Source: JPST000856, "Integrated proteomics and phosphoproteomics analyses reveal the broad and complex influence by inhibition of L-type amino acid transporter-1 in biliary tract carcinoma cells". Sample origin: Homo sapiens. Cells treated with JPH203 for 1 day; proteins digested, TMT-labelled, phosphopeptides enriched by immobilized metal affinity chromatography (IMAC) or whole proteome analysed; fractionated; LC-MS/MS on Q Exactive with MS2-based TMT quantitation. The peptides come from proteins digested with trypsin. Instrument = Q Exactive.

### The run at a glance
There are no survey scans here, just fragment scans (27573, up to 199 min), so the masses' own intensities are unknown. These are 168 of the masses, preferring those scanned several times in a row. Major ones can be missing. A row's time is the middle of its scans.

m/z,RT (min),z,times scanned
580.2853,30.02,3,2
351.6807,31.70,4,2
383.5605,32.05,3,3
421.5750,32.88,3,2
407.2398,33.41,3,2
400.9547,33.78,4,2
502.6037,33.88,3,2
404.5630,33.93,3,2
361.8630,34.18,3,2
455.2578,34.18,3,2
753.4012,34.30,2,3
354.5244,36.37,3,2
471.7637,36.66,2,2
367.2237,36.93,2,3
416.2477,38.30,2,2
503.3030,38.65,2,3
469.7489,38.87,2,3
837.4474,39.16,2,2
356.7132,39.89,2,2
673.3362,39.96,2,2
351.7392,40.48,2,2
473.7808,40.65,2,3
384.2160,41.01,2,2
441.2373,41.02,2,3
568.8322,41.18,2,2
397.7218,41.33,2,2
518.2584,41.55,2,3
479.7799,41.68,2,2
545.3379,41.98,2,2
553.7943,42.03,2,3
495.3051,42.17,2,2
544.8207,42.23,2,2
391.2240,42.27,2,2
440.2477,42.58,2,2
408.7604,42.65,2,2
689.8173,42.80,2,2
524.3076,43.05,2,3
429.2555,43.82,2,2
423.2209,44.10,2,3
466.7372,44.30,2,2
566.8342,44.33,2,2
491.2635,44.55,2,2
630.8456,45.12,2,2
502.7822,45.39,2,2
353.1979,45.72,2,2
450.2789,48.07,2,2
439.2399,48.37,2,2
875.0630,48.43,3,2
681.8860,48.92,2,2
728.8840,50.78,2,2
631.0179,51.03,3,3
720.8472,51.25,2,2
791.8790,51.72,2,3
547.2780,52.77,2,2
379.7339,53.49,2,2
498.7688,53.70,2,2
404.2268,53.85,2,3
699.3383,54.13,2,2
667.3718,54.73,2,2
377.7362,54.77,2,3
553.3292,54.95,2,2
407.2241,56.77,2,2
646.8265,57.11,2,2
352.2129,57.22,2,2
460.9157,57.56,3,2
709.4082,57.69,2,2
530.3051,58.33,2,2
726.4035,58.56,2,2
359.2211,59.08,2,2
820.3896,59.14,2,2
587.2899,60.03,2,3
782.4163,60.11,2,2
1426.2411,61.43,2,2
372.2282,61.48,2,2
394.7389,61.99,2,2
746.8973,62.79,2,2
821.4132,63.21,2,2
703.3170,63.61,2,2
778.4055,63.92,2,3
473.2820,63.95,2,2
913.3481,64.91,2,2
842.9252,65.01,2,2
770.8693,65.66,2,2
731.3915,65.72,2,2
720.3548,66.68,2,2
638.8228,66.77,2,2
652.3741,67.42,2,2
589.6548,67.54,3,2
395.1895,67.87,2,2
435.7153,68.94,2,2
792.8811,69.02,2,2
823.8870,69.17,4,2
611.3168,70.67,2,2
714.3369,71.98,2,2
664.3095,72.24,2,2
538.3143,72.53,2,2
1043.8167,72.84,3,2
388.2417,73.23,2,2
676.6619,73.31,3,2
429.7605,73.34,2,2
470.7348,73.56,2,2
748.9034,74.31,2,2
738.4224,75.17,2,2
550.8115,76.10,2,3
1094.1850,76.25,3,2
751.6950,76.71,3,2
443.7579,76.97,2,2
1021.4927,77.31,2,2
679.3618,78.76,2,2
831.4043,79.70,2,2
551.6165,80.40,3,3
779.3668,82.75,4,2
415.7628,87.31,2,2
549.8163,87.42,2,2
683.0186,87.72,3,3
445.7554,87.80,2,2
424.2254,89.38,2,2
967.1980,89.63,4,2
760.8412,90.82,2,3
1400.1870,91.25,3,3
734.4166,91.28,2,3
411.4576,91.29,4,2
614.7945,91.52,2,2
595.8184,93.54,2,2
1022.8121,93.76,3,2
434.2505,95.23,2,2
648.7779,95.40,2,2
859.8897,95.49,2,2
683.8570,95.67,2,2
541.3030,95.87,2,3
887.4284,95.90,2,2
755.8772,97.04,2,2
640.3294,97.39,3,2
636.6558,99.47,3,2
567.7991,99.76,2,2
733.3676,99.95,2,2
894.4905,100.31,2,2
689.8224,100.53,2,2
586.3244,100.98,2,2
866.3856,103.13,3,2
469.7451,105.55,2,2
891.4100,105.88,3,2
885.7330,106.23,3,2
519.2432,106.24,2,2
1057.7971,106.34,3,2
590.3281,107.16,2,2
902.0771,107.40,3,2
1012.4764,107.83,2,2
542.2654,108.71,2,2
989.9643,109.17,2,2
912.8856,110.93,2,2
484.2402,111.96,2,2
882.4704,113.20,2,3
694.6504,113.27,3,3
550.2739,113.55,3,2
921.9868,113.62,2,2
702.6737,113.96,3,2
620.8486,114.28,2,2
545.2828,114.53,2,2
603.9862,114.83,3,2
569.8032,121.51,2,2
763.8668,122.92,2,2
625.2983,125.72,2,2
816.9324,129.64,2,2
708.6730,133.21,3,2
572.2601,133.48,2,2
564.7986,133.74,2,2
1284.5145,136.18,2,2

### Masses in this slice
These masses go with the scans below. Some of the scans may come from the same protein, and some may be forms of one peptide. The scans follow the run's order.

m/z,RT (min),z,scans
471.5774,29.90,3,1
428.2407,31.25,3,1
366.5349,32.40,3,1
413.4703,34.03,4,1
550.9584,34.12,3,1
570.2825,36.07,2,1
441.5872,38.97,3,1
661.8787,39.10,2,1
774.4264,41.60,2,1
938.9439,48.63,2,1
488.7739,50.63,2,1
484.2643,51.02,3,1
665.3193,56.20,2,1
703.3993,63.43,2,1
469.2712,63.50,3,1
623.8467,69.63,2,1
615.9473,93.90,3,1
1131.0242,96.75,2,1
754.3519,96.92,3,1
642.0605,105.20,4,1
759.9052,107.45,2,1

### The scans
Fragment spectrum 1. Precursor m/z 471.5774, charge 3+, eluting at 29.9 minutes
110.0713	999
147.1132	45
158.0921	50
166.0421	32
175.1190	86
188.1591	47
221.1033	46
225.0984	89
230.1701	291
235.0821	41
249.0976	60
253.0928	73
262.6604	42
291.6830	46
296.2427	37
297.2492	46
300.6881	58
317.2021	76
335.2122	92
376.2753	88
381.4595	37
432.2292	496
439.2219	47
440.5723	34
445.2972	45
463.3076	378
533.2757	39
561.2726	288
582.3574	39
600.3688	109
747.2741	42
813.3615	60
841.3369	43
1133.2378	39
Assigned peaks: 110.0713 (H immonium), 432.2292 (b2), 463.3076 (y2), 230.1701 (tag ion), 561.2726 (b3), 600.3688 (y3), 225.0984 (HS internal), 376.2753 (y1), 317.2021 (b1), 253.0928 (HD internal), 813.3615 (b5), 300.6881 (y3²⁺), 291.6830 (y3-H2O²⁺), 445.2972 (y2-H2O), 533.2757 (a3), 582.3574 (y3-H2O)
Possible identities:
  [TMT6plex]-SN[Deamidated]EHDHSK[TMT6plex]: 0.99

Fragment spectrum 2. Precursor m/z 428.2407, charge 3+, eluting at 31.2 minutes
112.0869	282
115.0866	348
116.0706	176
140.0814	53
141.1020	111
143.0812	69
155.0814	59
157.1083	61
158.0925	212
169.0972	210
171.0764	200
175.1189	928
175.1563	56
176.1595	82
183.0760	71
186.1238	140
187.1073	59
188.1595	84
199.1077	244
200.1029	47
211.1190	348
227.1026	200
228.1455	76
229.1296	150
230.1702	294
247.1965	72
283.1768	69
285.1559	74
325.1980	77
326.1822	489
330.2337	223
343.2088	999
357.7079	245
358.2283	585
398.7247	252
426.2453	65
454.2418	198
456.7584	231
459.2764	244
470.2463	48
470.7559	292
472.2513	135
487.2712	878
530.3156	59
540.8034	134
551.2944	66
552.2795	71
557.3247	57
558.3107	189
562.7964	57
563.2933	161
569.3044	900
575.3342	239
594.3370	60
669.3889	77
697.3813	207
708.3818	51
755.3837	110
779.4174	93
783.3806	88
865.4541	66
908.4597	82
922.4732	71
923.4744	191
Assigned peaks: 343.2088 (y3), 175.1189 (y1), 569.3044 (y5), 487.2712 (b2), 358.2283 (b1), 326.1822 (y3-NH3), 230.1702 (tag ion), 470.7559 (b6²⁺), 112.0869 (R-NH3 immonium), 398.7247 (y7²⁺), 357.7079 (b4²⁺), 459.2764 (a2), 199.1077 (PE-CO internal), 330.2337 (a1), 158.0925 (y1-NH3), 169.0972 (PA internal), 697.3813 (b4-NH3), 227.1026 (PE internal), 454.2418 (y4-H2O), 923.4744 (b6-NH3), 558.3107 (b3), 229.1296 (y2-NH3), 472.2513 (y4), 141.1020 (PA-CO internal), 779.4174 (y7-NH3), 908.4597 (y8-NH3), 325.1980 (y3-H2O), 228.1455 (y2-H2O), 285.1559 (y5²⁺), 552.2795 (y5-NH3), 551.2944 (y5-H2O), 157.1083 (y1-H2O), 530.3156 (a3), 708.3818 (y6-NH3), 470.2463 (b2-NH3)
Possible identities:
  [TMT6plex]-QEARPEPAR: 0.99

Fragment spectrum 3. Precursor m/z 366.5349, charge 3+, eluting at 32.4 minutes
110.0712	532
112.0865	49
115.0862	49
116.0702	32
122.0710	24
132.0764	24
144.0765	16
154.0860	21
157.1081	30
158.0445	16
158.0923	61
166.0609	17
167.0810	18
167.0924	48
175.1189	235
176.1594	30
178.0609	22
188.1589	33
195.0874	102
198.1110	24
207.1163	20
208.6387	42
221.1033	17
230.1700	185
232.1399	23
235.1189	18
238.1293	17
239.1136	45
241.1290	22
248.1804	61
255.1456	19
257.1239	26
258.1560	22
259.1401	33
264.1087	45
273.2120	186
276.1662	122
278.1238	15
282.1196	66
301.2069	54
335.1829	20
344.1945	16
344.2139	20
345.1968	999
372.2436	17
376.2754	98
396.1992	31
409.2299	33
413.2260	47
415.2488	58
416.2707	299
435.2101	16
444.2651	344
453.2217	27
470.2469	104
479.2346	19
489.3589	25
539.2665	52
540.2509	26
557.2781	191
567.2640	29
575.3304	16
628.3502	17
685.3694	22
Assigned peaks: 345.1968 (b1), 110.0712 (H immonium), 444.2651 (b2), 416.2707 (a2), 175.1189 (y1), 557.2781 (y5), 230.1700 (tag ion), 276.1662 (y2), 470.2469 (y4), 195.0874 (GH internal), 282.1196 (SGH internal), 158.0923 (y1-NH3), 539.2665 (y5-H2O), 112.0865 (R-NH3 immonium), 167.0924 (GH-CO internal), 413.2260 (y3), 239.1136 (HT internal), 264.1087 (SGH-H2O internal), 259.1401 (y2-NH3), 396.1992 (y3-NH3), 157.1081 (y1-H2O), 453.2217 (y4-NH3), 540.2509 (y5-NH3), 198.1110 (y3-H2O²⁺), 258.1560 (y2-H2O), 685.3694 (b5), 207.1163 (y3²⁺), 221.1033 (HT-H2O internal), 628.3502 (b4)
Possible identities:
  [TMT6plex]-DVPSGHTR: 0.99

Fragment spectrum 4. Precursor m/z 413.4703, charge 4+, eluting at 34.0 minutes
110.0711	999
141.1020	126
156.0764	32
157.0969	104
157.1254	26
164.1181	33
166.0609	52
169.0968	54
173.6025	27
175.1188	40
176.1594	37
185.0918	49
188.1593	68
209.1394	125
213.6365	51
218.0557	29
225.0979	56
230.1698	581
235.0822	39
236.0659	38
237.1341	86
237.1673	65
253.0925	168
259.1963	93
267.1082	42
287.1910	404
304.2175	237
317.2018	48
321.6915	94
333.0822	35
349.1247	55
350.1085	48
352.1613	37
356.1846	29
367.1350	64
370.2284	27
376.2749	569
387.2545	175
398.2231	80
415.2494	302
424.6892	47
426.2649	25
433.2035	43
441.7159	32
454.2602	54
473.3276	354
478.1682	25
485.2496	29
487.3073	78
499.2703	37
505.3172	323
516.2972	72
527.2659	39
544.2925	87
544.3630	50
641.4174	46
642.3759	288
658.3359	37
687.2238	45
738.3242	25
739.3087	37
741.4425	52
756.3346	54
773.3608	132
Assigned peaks: 110.0711 (H immonium), 230.1698 (tag ion), 376.2749 (y1), 287.1910 (b1), 505.3172 (y2), 415.2494 (b2), 642.3759 (y3), 387.2545 (a2), 253.0925 (DH internal), 773.3608 (b5), 209.1394 (HV-CO internal), 321.6915 (y3²⁺), 259.1963 (a1), 544.2925 (b3), 237.1341 (HV internal), 398.2231 (b2-NH3), 487.3073 (y2-H2O), 516.2972 (a3), 367.1350 (NDH internal), 225.0979 (DH-CO internal), 756.3346 (b5-NH3), 741.4425 (y4), 267.1082 (HE internal), 527.2659 (b3-NH3), 352.1613 (DHV internal), 658.3359 (b4)
Possible identities:
  [TMT6plex]-GQENDHVHEK[TMT6plex]: 0.99

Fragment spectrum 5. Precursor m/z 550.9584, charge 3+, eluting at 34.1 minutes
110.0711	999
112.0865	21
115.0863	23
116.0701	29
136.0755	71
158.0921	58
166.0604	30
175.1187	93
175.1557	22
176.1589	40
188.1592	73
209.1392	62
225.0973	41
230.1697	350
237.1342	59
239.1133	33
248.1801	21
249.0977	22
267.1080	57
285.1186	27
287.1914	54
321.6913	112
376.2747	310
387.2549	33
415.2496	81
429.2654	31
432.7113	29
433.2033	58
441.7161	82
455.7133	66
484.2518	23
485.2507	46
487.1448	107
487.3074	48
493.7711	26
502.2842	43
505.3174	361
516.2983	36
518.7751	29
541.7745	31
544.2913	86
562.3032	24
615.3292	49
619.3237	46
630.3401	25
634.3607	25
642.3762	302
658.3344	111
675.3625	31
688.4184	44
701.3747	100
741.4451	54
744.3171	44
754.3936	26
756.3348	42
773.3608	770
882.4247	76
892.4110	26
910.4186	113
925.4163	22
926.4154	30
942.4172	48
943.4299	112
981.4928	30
Same neutral mass as scan 4, in a different charge state and at about the same time. Recurring here: that scan's b3, b4, b5, y1, y2, y3, y3²⁺ and y4.
Assigned peaks: 110.0711 (H immonium), 773.3608 (b5), 505.3174 (y2), 230.1697 (tag ion), 376.2747 (y1), 642.3762 (y3), 910.4186 (b6), 321.6913 (y3²⁺), 658.3344 (b4), 544.2913 (b3), 415.2496 (b2), 882.4247 (a6), 455.7133 (b6²⁺), 209.1392 (HV-CO internal), 237.1342 (HV internal), 267.1080 (HE internal), 287.1914 (b1), 741.4451 (y4), 487.3074 (y2-H2O), 756.3348 (b5-NH3), 516.2983 (a3), 387.2549 (a2), 239.1133 (HE-CO internal), 892.4110 (b6-H2O), 630.3401 (a4), 249.0977 (HE-H2O internal)
Possible identities:
  [TMT6plex]-GQENDHVHEK[TMT6plex]: 0.99

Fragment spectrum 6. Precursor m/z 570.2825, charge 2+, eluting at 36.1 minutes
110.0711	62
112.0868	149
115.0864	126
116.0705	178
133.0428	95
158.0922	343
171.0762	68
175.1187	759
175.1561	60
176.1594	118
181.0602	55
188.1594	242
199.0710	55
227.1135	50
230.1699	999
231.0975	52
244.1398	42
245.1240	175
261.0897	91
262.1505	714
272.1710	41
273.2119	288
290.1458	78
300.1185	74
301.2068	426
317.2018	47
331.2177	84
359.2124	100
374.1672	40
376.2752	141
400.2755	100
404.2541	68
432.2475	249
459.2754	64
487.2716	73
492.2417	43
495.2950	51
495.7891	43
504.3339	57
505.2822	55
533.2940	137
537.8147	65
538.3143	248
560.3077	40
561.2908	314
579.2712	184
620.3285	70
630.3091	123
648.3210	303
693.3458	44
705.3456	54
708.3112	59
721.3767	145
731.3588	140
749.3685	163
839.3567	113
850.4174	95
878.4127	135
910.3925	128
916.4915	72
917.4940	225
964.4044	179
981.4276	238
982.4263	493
Assigned peaks: 230.1699 (tag ion), 175.1187 (y1), 262.1505 (y2), 301.2068 (b1), 158.0922 (y1-NH3), 561.2908 (b3), 648.3210 (b4), 273.2119 (a1), 432.2475 (b2), 579.2712 (y5), 245.1240 (y2-NH3), 749.3685 (b5), 112.0868 (R-NH3 immonium), 721.3767 (a5), 731.3588 (b5-H2O), 533.2940 (a3), 878.4127 (b6), 630.3091 (b4-H2O), 839.3567 (y7), 850.4174 (a6), 261.0897 (ME internal), 620.3285 (a4), 404.2541 (a2), 708.3112 (y6), 231.0975 (TE internal), 492.2417 (y4), 244.1398 (y2-H2O), 374.1672 (y3-NH3)
Possible identities:
  [TMT6plex]-AMESTESR: 0.99

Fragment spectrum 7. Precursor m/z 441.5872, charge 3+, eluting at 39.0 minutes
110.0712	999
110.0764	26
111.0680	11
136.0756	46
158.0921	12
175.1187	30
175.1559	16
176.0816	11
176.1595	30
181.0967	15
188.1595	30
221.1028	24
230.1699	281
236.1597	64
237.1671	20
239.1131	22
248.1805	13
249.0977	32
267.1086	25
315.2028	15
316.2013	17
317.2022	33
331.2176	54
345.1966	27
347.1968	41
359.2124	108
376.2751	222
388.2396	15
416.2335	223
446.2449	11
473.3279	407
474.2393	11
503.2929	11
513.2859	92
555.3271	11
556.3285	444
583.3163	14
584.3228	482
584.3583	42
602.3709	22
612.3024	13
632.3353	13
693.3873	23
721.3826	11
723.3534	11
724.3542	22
Assigned peaks: 110.0712 (H immonium), 584.3228 (b4), 556.3285 (a4), 473.3279 (y2), 230.1699 (tag ion), 416.2335 (b2), 376.2751 (y1), 359.2124 (b1), 513.2859 (b3), 331.2176 (a1), 584.3583 (y3-H2O), 249.0977 (HE-H2O internal), 267.1086 (HE internal), 693.3873 (a5), 239.1131 (HE-CO internal), 602.3709 (y3), 237.1671 (y2²⁺), 388.2396 (a2), 721.3826 (b5), 474.2393 (b7²⁺)
Possible identities:
  [TMT6plex]-EGPAHEPK[TMT6plex]: 0.99

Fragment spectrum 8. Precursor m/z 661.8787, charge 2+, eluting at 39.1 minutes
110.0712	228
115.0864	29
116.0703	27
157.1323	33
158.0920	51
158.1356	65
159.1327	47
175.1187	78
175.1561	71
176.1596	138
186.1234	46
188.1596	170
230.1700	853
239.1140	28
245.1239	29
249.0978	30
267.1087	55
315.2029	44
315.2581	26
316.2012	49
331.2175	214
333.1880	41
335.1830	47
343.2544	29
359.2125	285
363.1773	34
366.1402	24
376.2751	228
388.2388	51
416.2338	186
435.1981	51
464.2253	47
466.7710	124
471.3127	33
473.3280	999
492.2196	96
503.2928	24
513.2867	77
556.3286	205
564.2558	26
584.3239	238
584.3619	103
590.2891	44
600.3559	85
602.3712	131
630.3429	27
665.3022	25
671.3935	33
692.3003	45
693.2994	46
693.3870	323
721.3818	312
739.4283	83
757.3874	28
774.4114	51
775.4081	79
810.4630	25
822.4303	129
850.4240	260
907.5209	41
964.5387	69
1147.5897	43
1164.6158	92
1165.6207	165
Same neutral mass as scan 7, in a different charge state and at about the same time. Shared peaks include scan 7's b1, b2, b3, b4, b5, y1, y2 and y3.
Assigned peaks: 473.3280 (y2), 230.1700 (tag ion), 693.3870 (a5), 721.3818 (b5), 359.2125 (b1), 850.4240 (b6), 584.3239 (b4), 110.0712 (H immonium), 376.2751 (y1), 331.2175 (a1), 556.3286 (a4), 416.2338 (b2), 602.3712 (y3), 822.4303 (a6), 584.3619 (y3-H2O), 739.4283 (y4), 513.2867 (b3), 964.5387 (y7), 267.1087 (HE internal), 435.1981 (PAHE internal), 388.2388 (a2), 907.5209 (y6), 363.1773 (GPAH internal), 249.0978 (HE-H2O internal), 239.1140 (HE-CO internal), 810.4630 (y5)
Possible identities:
  [TMT6plex]-EGPAHEPK[TMT6plex]: 0.99

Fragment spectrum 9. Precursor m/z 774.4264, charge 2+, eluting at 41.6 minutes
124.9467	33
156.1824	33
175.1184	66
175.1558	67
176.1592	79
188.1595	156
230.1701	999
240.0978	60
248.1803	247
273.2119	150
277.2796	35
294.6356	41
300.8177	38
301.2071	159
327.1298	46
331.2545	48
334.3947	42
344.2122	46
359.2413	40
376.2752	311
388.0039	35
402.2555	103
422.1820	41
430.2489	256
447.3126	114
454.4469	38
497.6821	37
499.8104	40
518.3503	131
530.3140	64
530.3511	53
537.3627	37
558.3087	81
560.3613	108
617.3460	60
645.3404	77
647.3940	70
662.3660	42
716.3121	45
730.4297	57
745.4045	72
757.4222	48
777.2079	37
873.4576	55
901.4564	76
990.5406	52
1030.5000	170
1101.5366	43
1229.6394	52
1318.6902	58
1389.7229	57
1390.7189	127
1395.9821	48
Assigned peaks: 230.1701 (tag ion), 376.2752 (y1), 430.2489 (b2), 1030.5000 (b7), 301.2071 (b1), 273.2119 (a1), 518.3503 (y3), 447.3126 (y2), 402.2555 (a2), 558.3087 (b3), 645.3404 (b4), 901.4564 (b6), 647.3940 (y4), 530.3140 (a3), 617.3460 (a4), 873.4576 (a6), 990.5406 (y7), 1229.6394 (y9-H2O), 1101.5366 (b8)
Possible identities:
  [TMT6plex]-AEQSQQEAAK[TMT6plex]: 0.99

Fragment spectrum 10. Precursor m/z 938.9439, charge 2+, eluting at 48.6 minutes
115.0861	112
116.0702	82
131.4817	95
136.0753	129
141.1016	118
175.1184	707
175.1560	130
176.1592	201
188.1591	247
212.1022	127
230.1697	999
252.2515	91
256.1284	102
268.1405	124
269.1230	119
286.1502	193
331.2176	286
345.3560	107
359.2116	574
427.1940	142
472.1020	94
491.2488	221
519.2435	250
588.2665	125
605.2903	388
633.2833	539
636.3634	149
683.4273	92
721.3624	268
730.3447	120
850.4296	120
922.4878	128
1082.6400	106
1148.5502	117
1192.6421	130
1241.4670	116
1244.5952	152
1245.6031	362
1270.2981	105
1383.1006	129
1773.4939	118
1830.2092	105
Assigned peaks: 230.1697 (tag ion), 175.1184 (y1), 359.2116 (b1), 633.2833 (b3), 605.2903 (a3), 331.2176 (a1), 721.3624 (y6), 519.2435 (b2), 491.2488 (a2), 286.1502 (y2-NH3), 1244.5952 (y11), 427.1940 (PNSQ internal), 136.0753 (Y immonium), 212.1022 (NP internal), 730.3447 (b4), 256.1284 (PAS internal)
Possible identities:
  [TMT6plex]-EC[Carbamidomethyl]NPPNSQPASYQR: 0.85

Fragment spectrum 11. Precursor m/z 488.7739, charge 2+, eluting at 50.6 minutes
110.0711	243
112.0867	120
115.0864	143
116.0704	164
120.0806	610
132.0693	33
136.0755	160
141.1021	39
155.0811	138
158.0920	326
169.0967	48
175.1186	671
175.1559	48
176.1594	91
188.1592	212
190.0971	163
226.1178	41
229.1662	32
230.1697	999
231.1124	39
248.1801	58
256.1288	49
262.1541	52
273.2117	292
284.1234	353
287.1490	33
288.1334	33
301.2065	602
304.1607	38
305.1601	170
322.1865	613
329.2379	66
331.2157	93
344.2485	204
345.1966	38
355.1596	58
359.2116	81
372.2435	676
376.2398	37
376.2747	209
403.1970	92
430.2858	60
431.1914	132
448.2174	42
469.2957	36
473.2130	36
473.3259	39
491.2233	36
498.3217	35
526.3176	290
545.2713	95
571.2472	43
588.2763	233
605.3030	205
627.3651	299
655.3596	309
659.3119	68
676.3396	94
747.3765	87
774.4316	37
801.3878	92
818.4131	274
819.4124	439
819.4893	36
Assigned peaks: 230.1697 (tag ion), 372.2435 (b2), 175.1186 (y1), 322.1865 (y2), 120.0806 (F immonium), 301.2065 (b1), 284.1234 (PGE internal), 158.0920 (y1-NH3), 655.3596 (b5), 627.3651 (a5), 273.2117 (a1), 526.3176 (b4), 588.2763 (y5-NH3), 605.3030 (y5), 344.2485 (a2), 305.1601 (y2-NH3), 155.0811 (PG internal), 431.1914 (PGEF internal), 112.0867 (R-NH3 immonium), 676.3396 (y6), 659.3119 (y6-NH3), 355.1596 (APGE internal), 169.0967 (AP internal), 226.1178 (APG internal), 141.1021 (AP-CO internal), 469.2957 (b3), 491.2233 (y4-NH3), 498.3217 (a4)
Possible identities:
  [TMT6plex]-AAPGEFR: 0.99

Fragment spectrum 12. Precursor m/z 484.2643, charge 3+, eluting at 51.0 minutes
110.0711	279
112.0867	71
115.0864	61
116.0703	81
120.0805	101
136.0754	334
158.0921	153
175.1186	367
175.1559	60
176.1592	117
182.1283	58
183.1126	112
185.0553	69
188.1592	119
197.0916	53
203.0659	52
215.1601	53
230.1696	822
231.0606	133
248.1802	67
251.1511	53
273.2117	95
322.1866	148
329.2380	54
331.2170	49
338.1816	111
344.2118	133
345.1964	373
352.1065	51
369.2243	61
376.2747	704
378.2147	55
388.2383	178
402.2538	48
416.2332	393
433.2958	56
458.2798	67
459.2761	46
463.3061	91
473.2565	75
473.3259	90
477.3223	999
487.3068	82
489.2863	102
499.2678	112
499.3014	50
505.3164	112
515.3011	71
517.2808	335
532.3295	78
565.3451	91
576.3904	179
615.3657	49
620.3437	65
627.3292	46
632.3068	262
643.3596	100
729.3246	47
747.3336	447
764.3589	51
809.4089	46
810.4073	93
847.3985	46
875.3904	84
Assigned peaks: 477.3223 (y2), 230.1696 (tag ion), 376.2747 (y1), 747.3336 (b5), 416.2332 (b2), 345.1964 (b1), 517.2808 (b3), 632.3068 (b4), 576.3904 (y3), 388.2383 (a2), 231.0606 (N[Deamidated]D internal), 344.2118 (y4-NH3²⁺), 499.2678 (b3-H2O), 489.2863 (a3), 875.3904 (b6), 203.0659 (N[Deamidated]D-CO internal), 729.3246 (b5-H2O), 847.3985 (a6)
Possible identities:
  [TMT6plex]-DATN[Deamidated]DQVTK[TMT6plex]: 0.99

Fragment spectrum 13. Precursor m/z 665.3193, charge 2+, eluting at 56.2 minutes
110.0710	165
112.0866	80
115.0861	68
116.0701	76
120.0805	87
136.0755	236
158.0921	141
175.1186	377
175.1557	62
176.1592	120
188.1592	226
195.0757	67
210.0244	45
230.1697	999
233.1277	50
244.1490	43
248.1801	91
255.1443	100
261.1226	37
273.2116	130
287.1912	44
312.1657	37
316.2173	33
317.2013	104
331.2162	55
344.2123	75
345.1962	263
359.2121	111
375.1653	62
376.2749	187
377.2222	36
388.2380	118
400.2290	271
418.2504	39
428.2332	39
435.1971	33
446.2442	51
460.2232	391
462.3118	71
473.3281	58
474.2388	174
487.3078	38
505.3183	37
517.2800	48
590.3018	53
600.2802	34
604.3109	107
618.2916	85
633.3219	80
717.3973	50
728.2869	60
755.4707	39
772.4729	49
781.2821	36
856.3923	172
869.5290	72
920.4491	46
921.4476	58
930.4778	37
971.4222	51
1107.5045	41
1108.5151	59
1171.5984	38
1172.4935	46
Assigned peaks: 230.1697 (tag ion), 175.1186 (y1), 136.0755 (Y immonium), 474.2388 (b2), 856.3923 (y7), 158.0921 (y1-NH3), 359.2121 (b1), 618.2916 (b4), 112.0866 (R-NH3 immonium), 375.1653 (PYN internal), 331.2162 (a1), 446.2442 (a2), 971.4222 (y8), 600.2802 (b4-H2O), 435.1971 (y3-NH3)
Possible identities:
  [TMT6plex]-EN[Deamidated]GSPYNYR: 0.98

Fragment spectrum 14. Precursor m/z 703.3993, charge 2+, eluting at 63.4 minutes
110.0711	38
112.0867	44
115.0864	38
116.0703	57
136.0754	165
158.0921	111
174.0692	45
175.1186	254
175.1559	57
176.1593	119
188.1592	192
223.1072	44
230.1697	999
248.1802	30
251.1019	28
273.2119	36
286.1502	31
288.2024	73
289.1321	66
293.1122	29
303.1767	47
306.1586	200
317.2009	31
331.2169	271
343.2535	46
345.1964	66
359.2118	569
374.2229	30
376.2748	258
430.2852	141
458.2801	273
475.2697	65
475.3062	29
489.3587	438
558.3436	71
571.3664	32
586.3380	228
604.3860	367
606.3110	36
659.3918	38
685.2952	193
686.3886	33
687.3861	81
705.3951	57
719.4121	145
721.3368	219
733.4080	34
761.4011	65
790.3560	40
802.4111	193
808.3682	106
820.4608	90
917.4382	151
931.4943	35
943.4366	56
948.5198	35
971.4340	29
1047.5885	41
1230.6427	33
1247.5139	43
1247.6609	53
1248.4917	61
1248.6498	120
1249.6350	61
Assigned peaks: 230.1697 (tag ion), 359.2118 (b1), 489.3587 (y2), 604.3860 (y3), 458.2801 (b2), 331.2169 (a1), 376.2748 (y1), 586.3380 (b3), 802.4111 (b5), 917.4382 (b6), 719.4121 (y4), 430.2852 (a2), 820.4608 (y5), 687.3861 (b4), 558.3436 (a3), 1047.5885 (y7), 659.3918 (a4), 931.4943 (y6-NH3), 948.5198 (y6)
Possible identities:
  [TMT6plex]-EVQTN[Deamidated]DLK[TMT6plex]: 0.99

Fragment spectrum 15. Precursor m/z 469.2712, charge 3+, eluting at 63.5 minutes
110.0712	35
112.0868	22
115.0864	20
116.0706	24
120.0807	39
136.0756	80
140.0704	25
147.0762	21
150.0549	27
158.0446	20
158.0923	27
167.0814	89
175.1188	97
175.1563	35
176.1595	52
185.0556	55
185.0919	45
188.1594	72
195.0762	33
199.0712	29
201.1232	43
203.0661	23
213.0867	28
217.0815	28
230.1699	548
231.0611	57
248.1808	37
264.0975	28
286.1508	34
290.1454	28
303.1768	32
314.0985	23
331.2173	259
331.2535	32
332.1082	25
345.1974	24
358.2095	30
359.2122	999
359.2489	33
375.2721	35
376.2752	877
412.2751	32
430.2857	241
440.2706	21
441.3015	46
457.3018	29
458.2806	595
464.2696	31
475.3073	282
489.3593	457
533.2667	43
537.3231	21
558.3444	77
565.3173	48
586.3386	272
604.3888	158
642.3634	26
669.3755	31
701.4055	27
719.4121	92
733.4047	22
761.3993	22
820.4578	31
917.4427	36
The same neutral mass as scan 14, in a different charge state and at about the same time. Shared peaks include scan 14's b2, b3, b6, y1, y2, y3, y4 and y5.
Assigned peaks: 359.2122 (b1), 376.2752 (y1), 458.2806 (b2), 230.1699 (tag ion), 489.3593 (y2), 586.3386 (b3), 331.2173 (a1), 430.2857 (a2), 604.3888 (y3), 719.4121 (y4), 558.3444 (a3), 231.0611 (N[Deamidated]D internal), 917.4427 (b6), 359.2489 (y1-NH3), 669.3755 (b4-H2O), 820.4578 (y5), 199.0712 (TN[Deamidated]-H2O internal), 217.0815 (TN[Deamidated] internal), 701.4055 (y4-H2O), 332.1082 (TN[Deamidated]D internal), 203.0661 (N[Deamidated]D-CO internal), 314.0985 (TN[Deamidated]D-H2O internal), 440.2706 (b2-H2O)
Possible identities:
  [TMT6plex]-EVQTN[Deamidated]DLK[TMT6plex]: 0.99

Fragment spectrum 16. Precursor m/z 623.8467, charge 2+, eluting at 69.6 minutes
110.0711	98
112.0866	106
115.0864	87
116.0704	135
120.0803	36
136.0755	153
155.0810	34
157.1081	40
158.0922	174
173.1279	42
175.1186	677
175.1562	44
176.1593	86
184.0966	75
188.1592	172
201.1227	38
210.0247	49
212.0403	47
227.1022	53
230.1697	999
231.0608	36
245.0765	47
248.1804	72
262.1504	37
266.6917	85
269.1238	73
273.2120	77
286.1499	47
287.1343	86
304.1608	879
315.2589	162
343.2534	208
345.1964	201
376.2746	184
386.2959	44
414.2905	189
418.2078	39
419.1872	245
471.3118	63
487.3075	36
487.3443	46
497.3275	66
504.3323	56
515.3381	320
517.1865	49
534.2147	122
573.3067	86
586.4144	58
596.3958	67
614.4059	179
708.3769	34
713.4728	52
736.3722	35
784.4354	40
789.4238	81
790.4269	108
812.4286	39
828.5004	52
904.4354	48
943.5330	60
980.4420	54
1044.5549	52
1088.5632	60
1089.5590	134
Assigned peaks: 230.1697 (tag ion), 304.1608 (y2), 175.1186 (y1), 515.3381 (b3), 419.1872 (y3), 343.2534 (b1), 414.2905 (b2), 614.4059 (b4), 158.0922 (y1-NH3), 315.2589 (a1), 534.2147 (y4), 112.0866 (R-NH3 immonium), 287.1343 (y2-NH3), 596.3958 (b4-H2O), 497.3275 (b3-H2O), 943.5330 (b7), 586.4144 (a4), 828.5004 (b6), 713.4728 (b5), 517.1865 (y4-NH3), 904.4354 (y8), 286.1499 (y2-H2O), 245.0765 (DE internal), 487.3443 (a3), 386.2959 (a2), 173.1279 (TV-CO internal), 157.1081 (y1-H2O), 201.1227 (TV internal), 231.0608 (N[Deamidated]D internal)
Possible identities:
  [TMT6plex]-LATVVN[Deamidated]DER: 0.99

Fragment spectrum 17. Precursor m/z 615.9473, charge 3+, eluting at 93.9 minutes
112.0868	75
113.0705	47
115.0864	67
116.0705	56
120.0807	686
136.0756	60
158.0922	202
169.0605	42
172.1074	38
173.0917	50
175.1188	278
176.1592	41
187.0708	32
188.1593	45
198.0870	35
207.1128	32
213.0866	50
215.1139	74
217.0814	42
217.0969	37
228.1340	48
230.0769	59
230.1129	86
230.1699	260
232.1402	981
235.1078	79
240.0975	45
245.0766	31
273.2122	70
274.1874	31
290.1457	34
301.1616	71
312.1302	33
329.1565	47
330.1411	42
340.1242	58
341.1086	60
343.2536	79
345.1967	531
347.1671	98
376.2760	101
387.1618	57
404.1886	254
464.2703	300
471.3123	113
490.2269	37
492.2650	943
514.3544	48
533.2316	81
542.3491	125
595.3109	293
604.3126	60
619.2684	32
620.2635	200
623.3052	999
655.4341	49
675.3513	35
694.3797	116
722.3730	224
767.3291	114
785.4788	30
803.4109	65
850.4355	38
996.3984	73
Assigned peaks: 623.3052 (b3), 232.1402 (y2), 492.2650 (b2), 120.0807 (F immonium), 345.1967 (b1), 464.2703 (a2), 595.3109 (a3), 175.1188 (y1), 230.1699 (tag ion), 404.1886 (y4), 722.3730 (b4), 158.0922 (y1-NH3), 620.2635 (y6), 694.3797 (a4), 767.3291 (y7), 347.1671 (y3), 533.2316 (y5), 235.1078 (FS internal), 112.0868 (R-NH3 immonium), 215.1139 (y2-NH3), 996.3984 (y10), 230.0769 (GGD internal), 387.1618 (y4-NH3), 228.1340 (VQ internal), 329.1565 (y3-H2O), 217.0814 (SE internal), 330.1411 (y3-NH3), 169.0605 (EG-H2O internal), 850.4355 (b5), 217.0969 (FS-H2O internal), 207.1128 (FS-CO internal), 187.0708 (EG internal)
Possible identities:
  [TMT6plex]-DFMVQGGDFSEGN[Deamidated]GR: 0.99

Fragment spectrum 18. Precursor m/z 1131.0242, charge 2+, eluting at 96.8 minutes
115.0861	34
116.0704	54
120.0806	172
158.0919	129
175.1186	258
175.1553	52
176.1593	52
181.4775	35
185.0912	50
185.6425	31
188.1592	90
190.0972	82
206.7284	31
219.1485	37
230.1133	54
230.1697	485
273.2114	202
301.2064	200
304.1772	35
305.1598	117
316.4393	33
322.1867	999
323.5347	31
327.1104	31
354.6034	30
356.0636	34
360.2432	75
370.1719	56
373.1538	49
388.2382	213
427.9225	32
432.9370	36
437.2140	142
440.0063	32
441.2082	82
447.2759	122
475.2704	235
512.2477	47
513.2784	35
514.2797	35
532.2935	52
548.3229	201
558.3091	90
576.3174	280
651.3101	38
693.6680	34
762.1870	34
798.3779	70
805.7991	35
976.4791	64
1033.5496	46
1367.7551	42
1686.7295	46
Assigned peaks: 322.1867 (y2), 230.1697 (tag ion), 576.3174 (b4), 175.1186 (y1), 475.2704 (b3), 388.2382 (b2), 273.2114 (a1), 548.3229 (a4), 301.2064 (b1), 120.0806 (F immonium), 437.2140 (y3), 158.0919 (y1-NH3), 447.2759 (a3), 305.1598 (y2-NH3), 558.3091 (b4-H2O), 360.2432 (a2), 798.3779 (y6), 976.4791 (b8), 230.1133 (TQ internal), 185.0912 (PS internal), 651.3101 (y5), 304.1772 (y2-H2O)
Possible identities:
  [TMT6plex]-ASSTPSSETQEEFVDDFR: 0.99

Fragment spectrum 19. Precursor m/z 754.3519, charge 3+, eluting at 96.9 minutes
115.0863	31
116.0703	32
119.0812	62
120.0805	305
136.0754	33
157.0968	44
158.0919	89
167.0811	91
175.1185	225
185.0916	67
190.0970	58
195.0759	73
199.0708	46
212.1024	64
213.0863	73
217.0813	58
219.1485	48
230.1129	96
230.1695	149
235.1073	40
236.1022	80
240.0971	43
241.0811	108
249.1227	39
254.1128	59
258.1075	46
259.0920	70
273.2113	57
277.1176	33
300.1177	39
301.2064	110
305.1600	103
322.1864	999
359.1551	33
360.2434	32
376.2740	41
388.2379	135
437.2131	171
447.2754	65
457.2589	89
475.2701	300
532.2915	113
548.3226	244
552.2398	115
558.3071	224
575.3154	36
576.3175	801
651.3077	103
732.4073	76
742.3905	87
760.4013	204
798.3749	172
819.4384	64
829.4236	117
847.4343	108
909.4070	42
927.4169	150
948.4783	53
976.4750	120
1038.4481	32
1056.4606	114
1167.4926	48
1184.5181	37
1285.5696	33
Same neutral mass as scan 18, at another charge and at about the same time. Recurring here: that scan's b3, b4, b8, y1, y2, y3, y5 and y6.
Assigned peaks: 322.1864 (y2), 576.3175 (b4), 120.0805 (F immonium), 475.2701 (b3), 548.3226 (a4), 175.1185 (y1), 558.3071 (b4-H2O), 760.4013 (b6), 798.3749 (y6), 437.2131 (y3), 927.4169 (y7), 230.1695 (tag ion), 388.2379 (b2), 976.4750 (b8), 829.4236 (b7-H2O), 552.2398 (y4), 1056.4606 (y8), 301.2064 (b1), 241.0811 (EE-H2O internal), 847.4343 (b7), 305.1600 (y2-NH3), 651.3077 (y5), 230.1129 (TQ internal), 167.0811 (PS-H2O internal), 158.0919 (y1-NH3), 457.2589 (b3-H2O), 742.3905 (b6-H2O), 732.4073 (a6), 259.0920 (EE internal), 185.0916 (PS internal), 447.2754 (a3), 819.4384 (a7), 212.1024 (TQ-H2O internal), 217.0813 (SE internal), 273.2113 (a1), 948.4783 (a8), 1167.4926 (y9-NH3), 258.1075 (QE internal), 199.0708 (SE-H2O internal), 157.0968 (PS-CO internal), 240.0971 (QE-H2O internal), 909.4070 (y7-H2O), 249.1227 (EF-CO internal), 1184.5181 (y9), 359.1551 (ETQ internal), 277.1176 (EF internal), 1285.5696 (y10), 1038.4481 (y8-H2O), 360.2434 (a2)
Possible identities:
  [TMT6plex]-ASSTPSSETQEEFVDDFR: 0.99

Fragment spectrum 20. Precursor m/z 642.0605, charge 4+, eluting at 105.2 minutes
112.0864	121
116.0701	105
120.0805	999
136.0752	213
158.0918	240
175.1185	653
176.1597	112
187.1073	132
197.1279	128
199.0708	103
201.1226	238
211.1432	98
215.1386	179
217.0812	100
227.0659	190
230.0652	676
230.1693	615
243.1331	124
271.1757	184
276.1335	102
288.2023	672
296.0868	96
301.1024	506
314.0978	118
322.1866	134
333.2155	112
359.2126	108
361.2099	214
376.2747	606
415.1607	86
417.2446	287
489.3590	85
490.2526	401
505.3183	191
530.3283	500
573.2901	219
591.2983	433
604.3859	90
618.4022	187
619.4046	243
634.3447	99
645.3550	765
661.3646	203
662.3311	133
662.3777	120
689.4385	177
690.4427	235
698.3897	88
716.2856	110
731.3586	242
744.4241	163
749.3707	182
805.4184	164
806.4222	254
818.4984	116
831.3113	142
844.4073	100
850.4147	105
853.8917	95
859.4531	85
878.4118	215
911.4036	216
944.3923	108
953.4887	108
Assigned peaks: 645.3550 (y5), 288.2023 (y2), 175.1185 (y1), 230.1693 (tag ion), 530.3283 (y4), 591.2983 (b3), 490.2526 (b2), 417.2446 (y3), 731.3586 (b5-H2O), 158.0918 (y1-NH3), 573.2901 (b3-H2O), 911.4036 (b14²⁺), 878.4118 (b6), 361.2099 (b1), 271.1757 (y2-NH3), 749.3707 (b5), 215.1386 (EL-CO internal), 744.4241 (y6), 662.3311 (b4), 243.1331 (EL internal), 112.0864 (R-NH3 immonium), 333.2155 (a1), 850.4147 (a6), 199.0708 (SE-H2O internal), 844.4073 (y14²⁺), 217.0812 (SE internal), 634.3447 (a4), 853.8917 (b13²⁺), 859.4531 (y7)
Possible identities:
  [TMT6plex]-METASELGREEEDDVDLELR: 0.99

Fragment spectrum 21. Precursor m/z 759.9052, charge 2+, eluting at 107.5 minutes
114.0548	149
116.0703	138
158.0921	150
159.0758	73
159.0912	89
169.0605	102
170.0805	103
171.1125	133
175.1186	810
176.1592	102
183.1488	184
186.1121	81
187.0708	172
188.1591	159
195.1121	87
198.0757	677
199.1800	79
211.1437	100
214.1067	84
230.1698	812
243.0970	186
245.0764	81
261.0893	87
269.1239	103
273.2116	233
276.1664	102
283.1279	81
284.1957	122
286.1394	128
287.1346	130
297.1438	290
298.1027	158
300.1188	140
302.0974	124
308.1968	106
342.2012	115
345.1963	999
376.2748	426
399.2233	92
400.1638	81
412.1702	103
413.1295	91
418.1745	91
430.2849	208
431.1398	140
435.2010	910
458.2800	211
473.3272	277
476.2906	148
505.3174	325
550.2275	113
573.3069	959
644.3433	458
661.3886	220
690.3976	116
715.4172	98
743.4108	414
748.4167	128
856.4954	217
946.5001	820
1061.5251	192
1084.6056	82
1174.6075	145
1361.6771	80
Assigned peaks: 345.1963 (b1), 573.3069 (b3), 435.2010 (y3), 946.5001 (y8), 230.1698 (tag ion), 175.1186 (y1), 644.3433 (b4), 743.4108 (b5), 856.4954 (b6), 458.2800 (b2), 430.2849 (a2), 1061.5251 (y9), 187.0708 (N[Deamidated]A internal), 158.0921 (y1-NH3), 1174.6075 (y10), 171.1125 (AV internal), 287.1346 (y2-NH3), 286.1394 (N[Deamidated]AV internal), 284.1957 (AVL internal), 342.2012 (LID internal), 550.2275 (y4), 715.4172 (a5), 399.2233 (IN[Deamidated]AV internal), 418.1745 (y3-NH3), 261.0893 (ME internal), 1084.6056 (b8), 159.0758 (N[Deamidated]A-CO internal)
Possible identities:
  [TMT6plex]-DIN[Deamidated]AVLIDMER: 0.99

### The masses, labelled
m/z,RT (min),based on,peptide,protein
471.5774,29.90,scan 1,[TMT6plex]-SN[Deamidated]EHDHSK[TMT6plex],PPIG
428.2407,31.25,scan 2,[TMT6plex]-QEARPEPAR,ADAR
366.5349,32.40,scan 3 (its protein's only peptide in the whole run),[TMT6plex]-DVPSGHTR,PCNT (rests on one peptide)
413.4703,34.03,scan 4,[TMT6plex]-GQENDHVHEK[TMT6plex],PPIG
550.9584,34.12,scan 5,[TMT6plex]-GQENDHVHEK[TMT6plex],PPIG
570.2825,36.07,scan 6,[TMT6plex]-AMESTESR,ADAR
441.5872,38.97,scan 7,[TMT6plex]-EGPAHEPK[TMT6plex],ADAR
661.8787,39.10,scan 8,[TMT6plex]-EGPAHEPK[TMT6plex],ADAR
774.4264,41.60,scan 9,[TMT6plex]-AEQSQQEAAK[TMT6plex],CLIP1
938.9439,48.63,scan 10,[TMT6plex]-EC[Carbamidomethyl]NPPNSQPASYQR,PPIG
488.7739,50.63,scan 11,[TMT6plex]-AAPGEFR,ADAR
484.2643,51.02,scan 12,[TMT6plex]-DATN[Deamidated]DQVTK[TMT6plex],IDH1
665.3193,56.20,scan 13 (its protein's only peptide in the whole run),[TMT6plex]-EN[Deamidated]GSPYNYR,SIPA1L1 (rests on one peptide)
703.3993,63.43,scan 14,[TMT6plex]-EVQTN[Deamidated]DLK[TMT6plex],RPS3A
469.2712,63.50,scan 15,[TMT6plex]-EVQTN[Deamidated]DLK[TMT6plex],RPS3A
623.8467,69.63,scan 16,[TMT6plex]-LATVVN[Deamidated]DER,XAB2
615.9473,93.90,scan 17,[TMT6plex]-DFMVQGGDFSEGN[Deamidated]GR,PPIG
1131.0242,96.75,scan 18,[TMT6plex]-ASSTPSSETQEEFVDDFR,CLIP1
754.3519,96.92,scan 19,[TMT6plex]-ASSTPSSETQEEFVDDFR,CLIP1
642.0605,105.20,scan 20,[TMT6plex]-METASELGREEEDDVDLELR,XAB2
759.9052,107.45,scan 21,[TMT6plex]-DIN[Deamidated]AVLIDMER,ADAR

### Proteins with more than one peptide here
- Scans 1, 4, 5, 10 and 17: 4 peptides of Peptidyl-prolyl cis-trans isomerase G (PPIG, Q13427). These scans cover residues 71-85, 309-322, 527-534 and 727-736 of its 754 residues.
- Scans 2, 6, 7, 8, 11 and 21: 5 peptides of Double-stranded RNA-specific adenosine deaminase (ADAR, P55265). These scans cover residues 329-339, 423-431, 468-474, 638-645 and 980-987 of its 1226 residues.
- Scans 9, 18 and 19: 2 peptides of CAP-Gly domain-containing linker protein 1 (CLIP1, P30622). These scans cover residues 42-59 and 986-995 of its 1438 residues.
- Scans 16 and 20: 2 peptides of Pre-mRNA-splicing factor SYF1 (XAB2, Q9HCS7). These scans cover residues 200-208 and 311-330 of its 855 residues.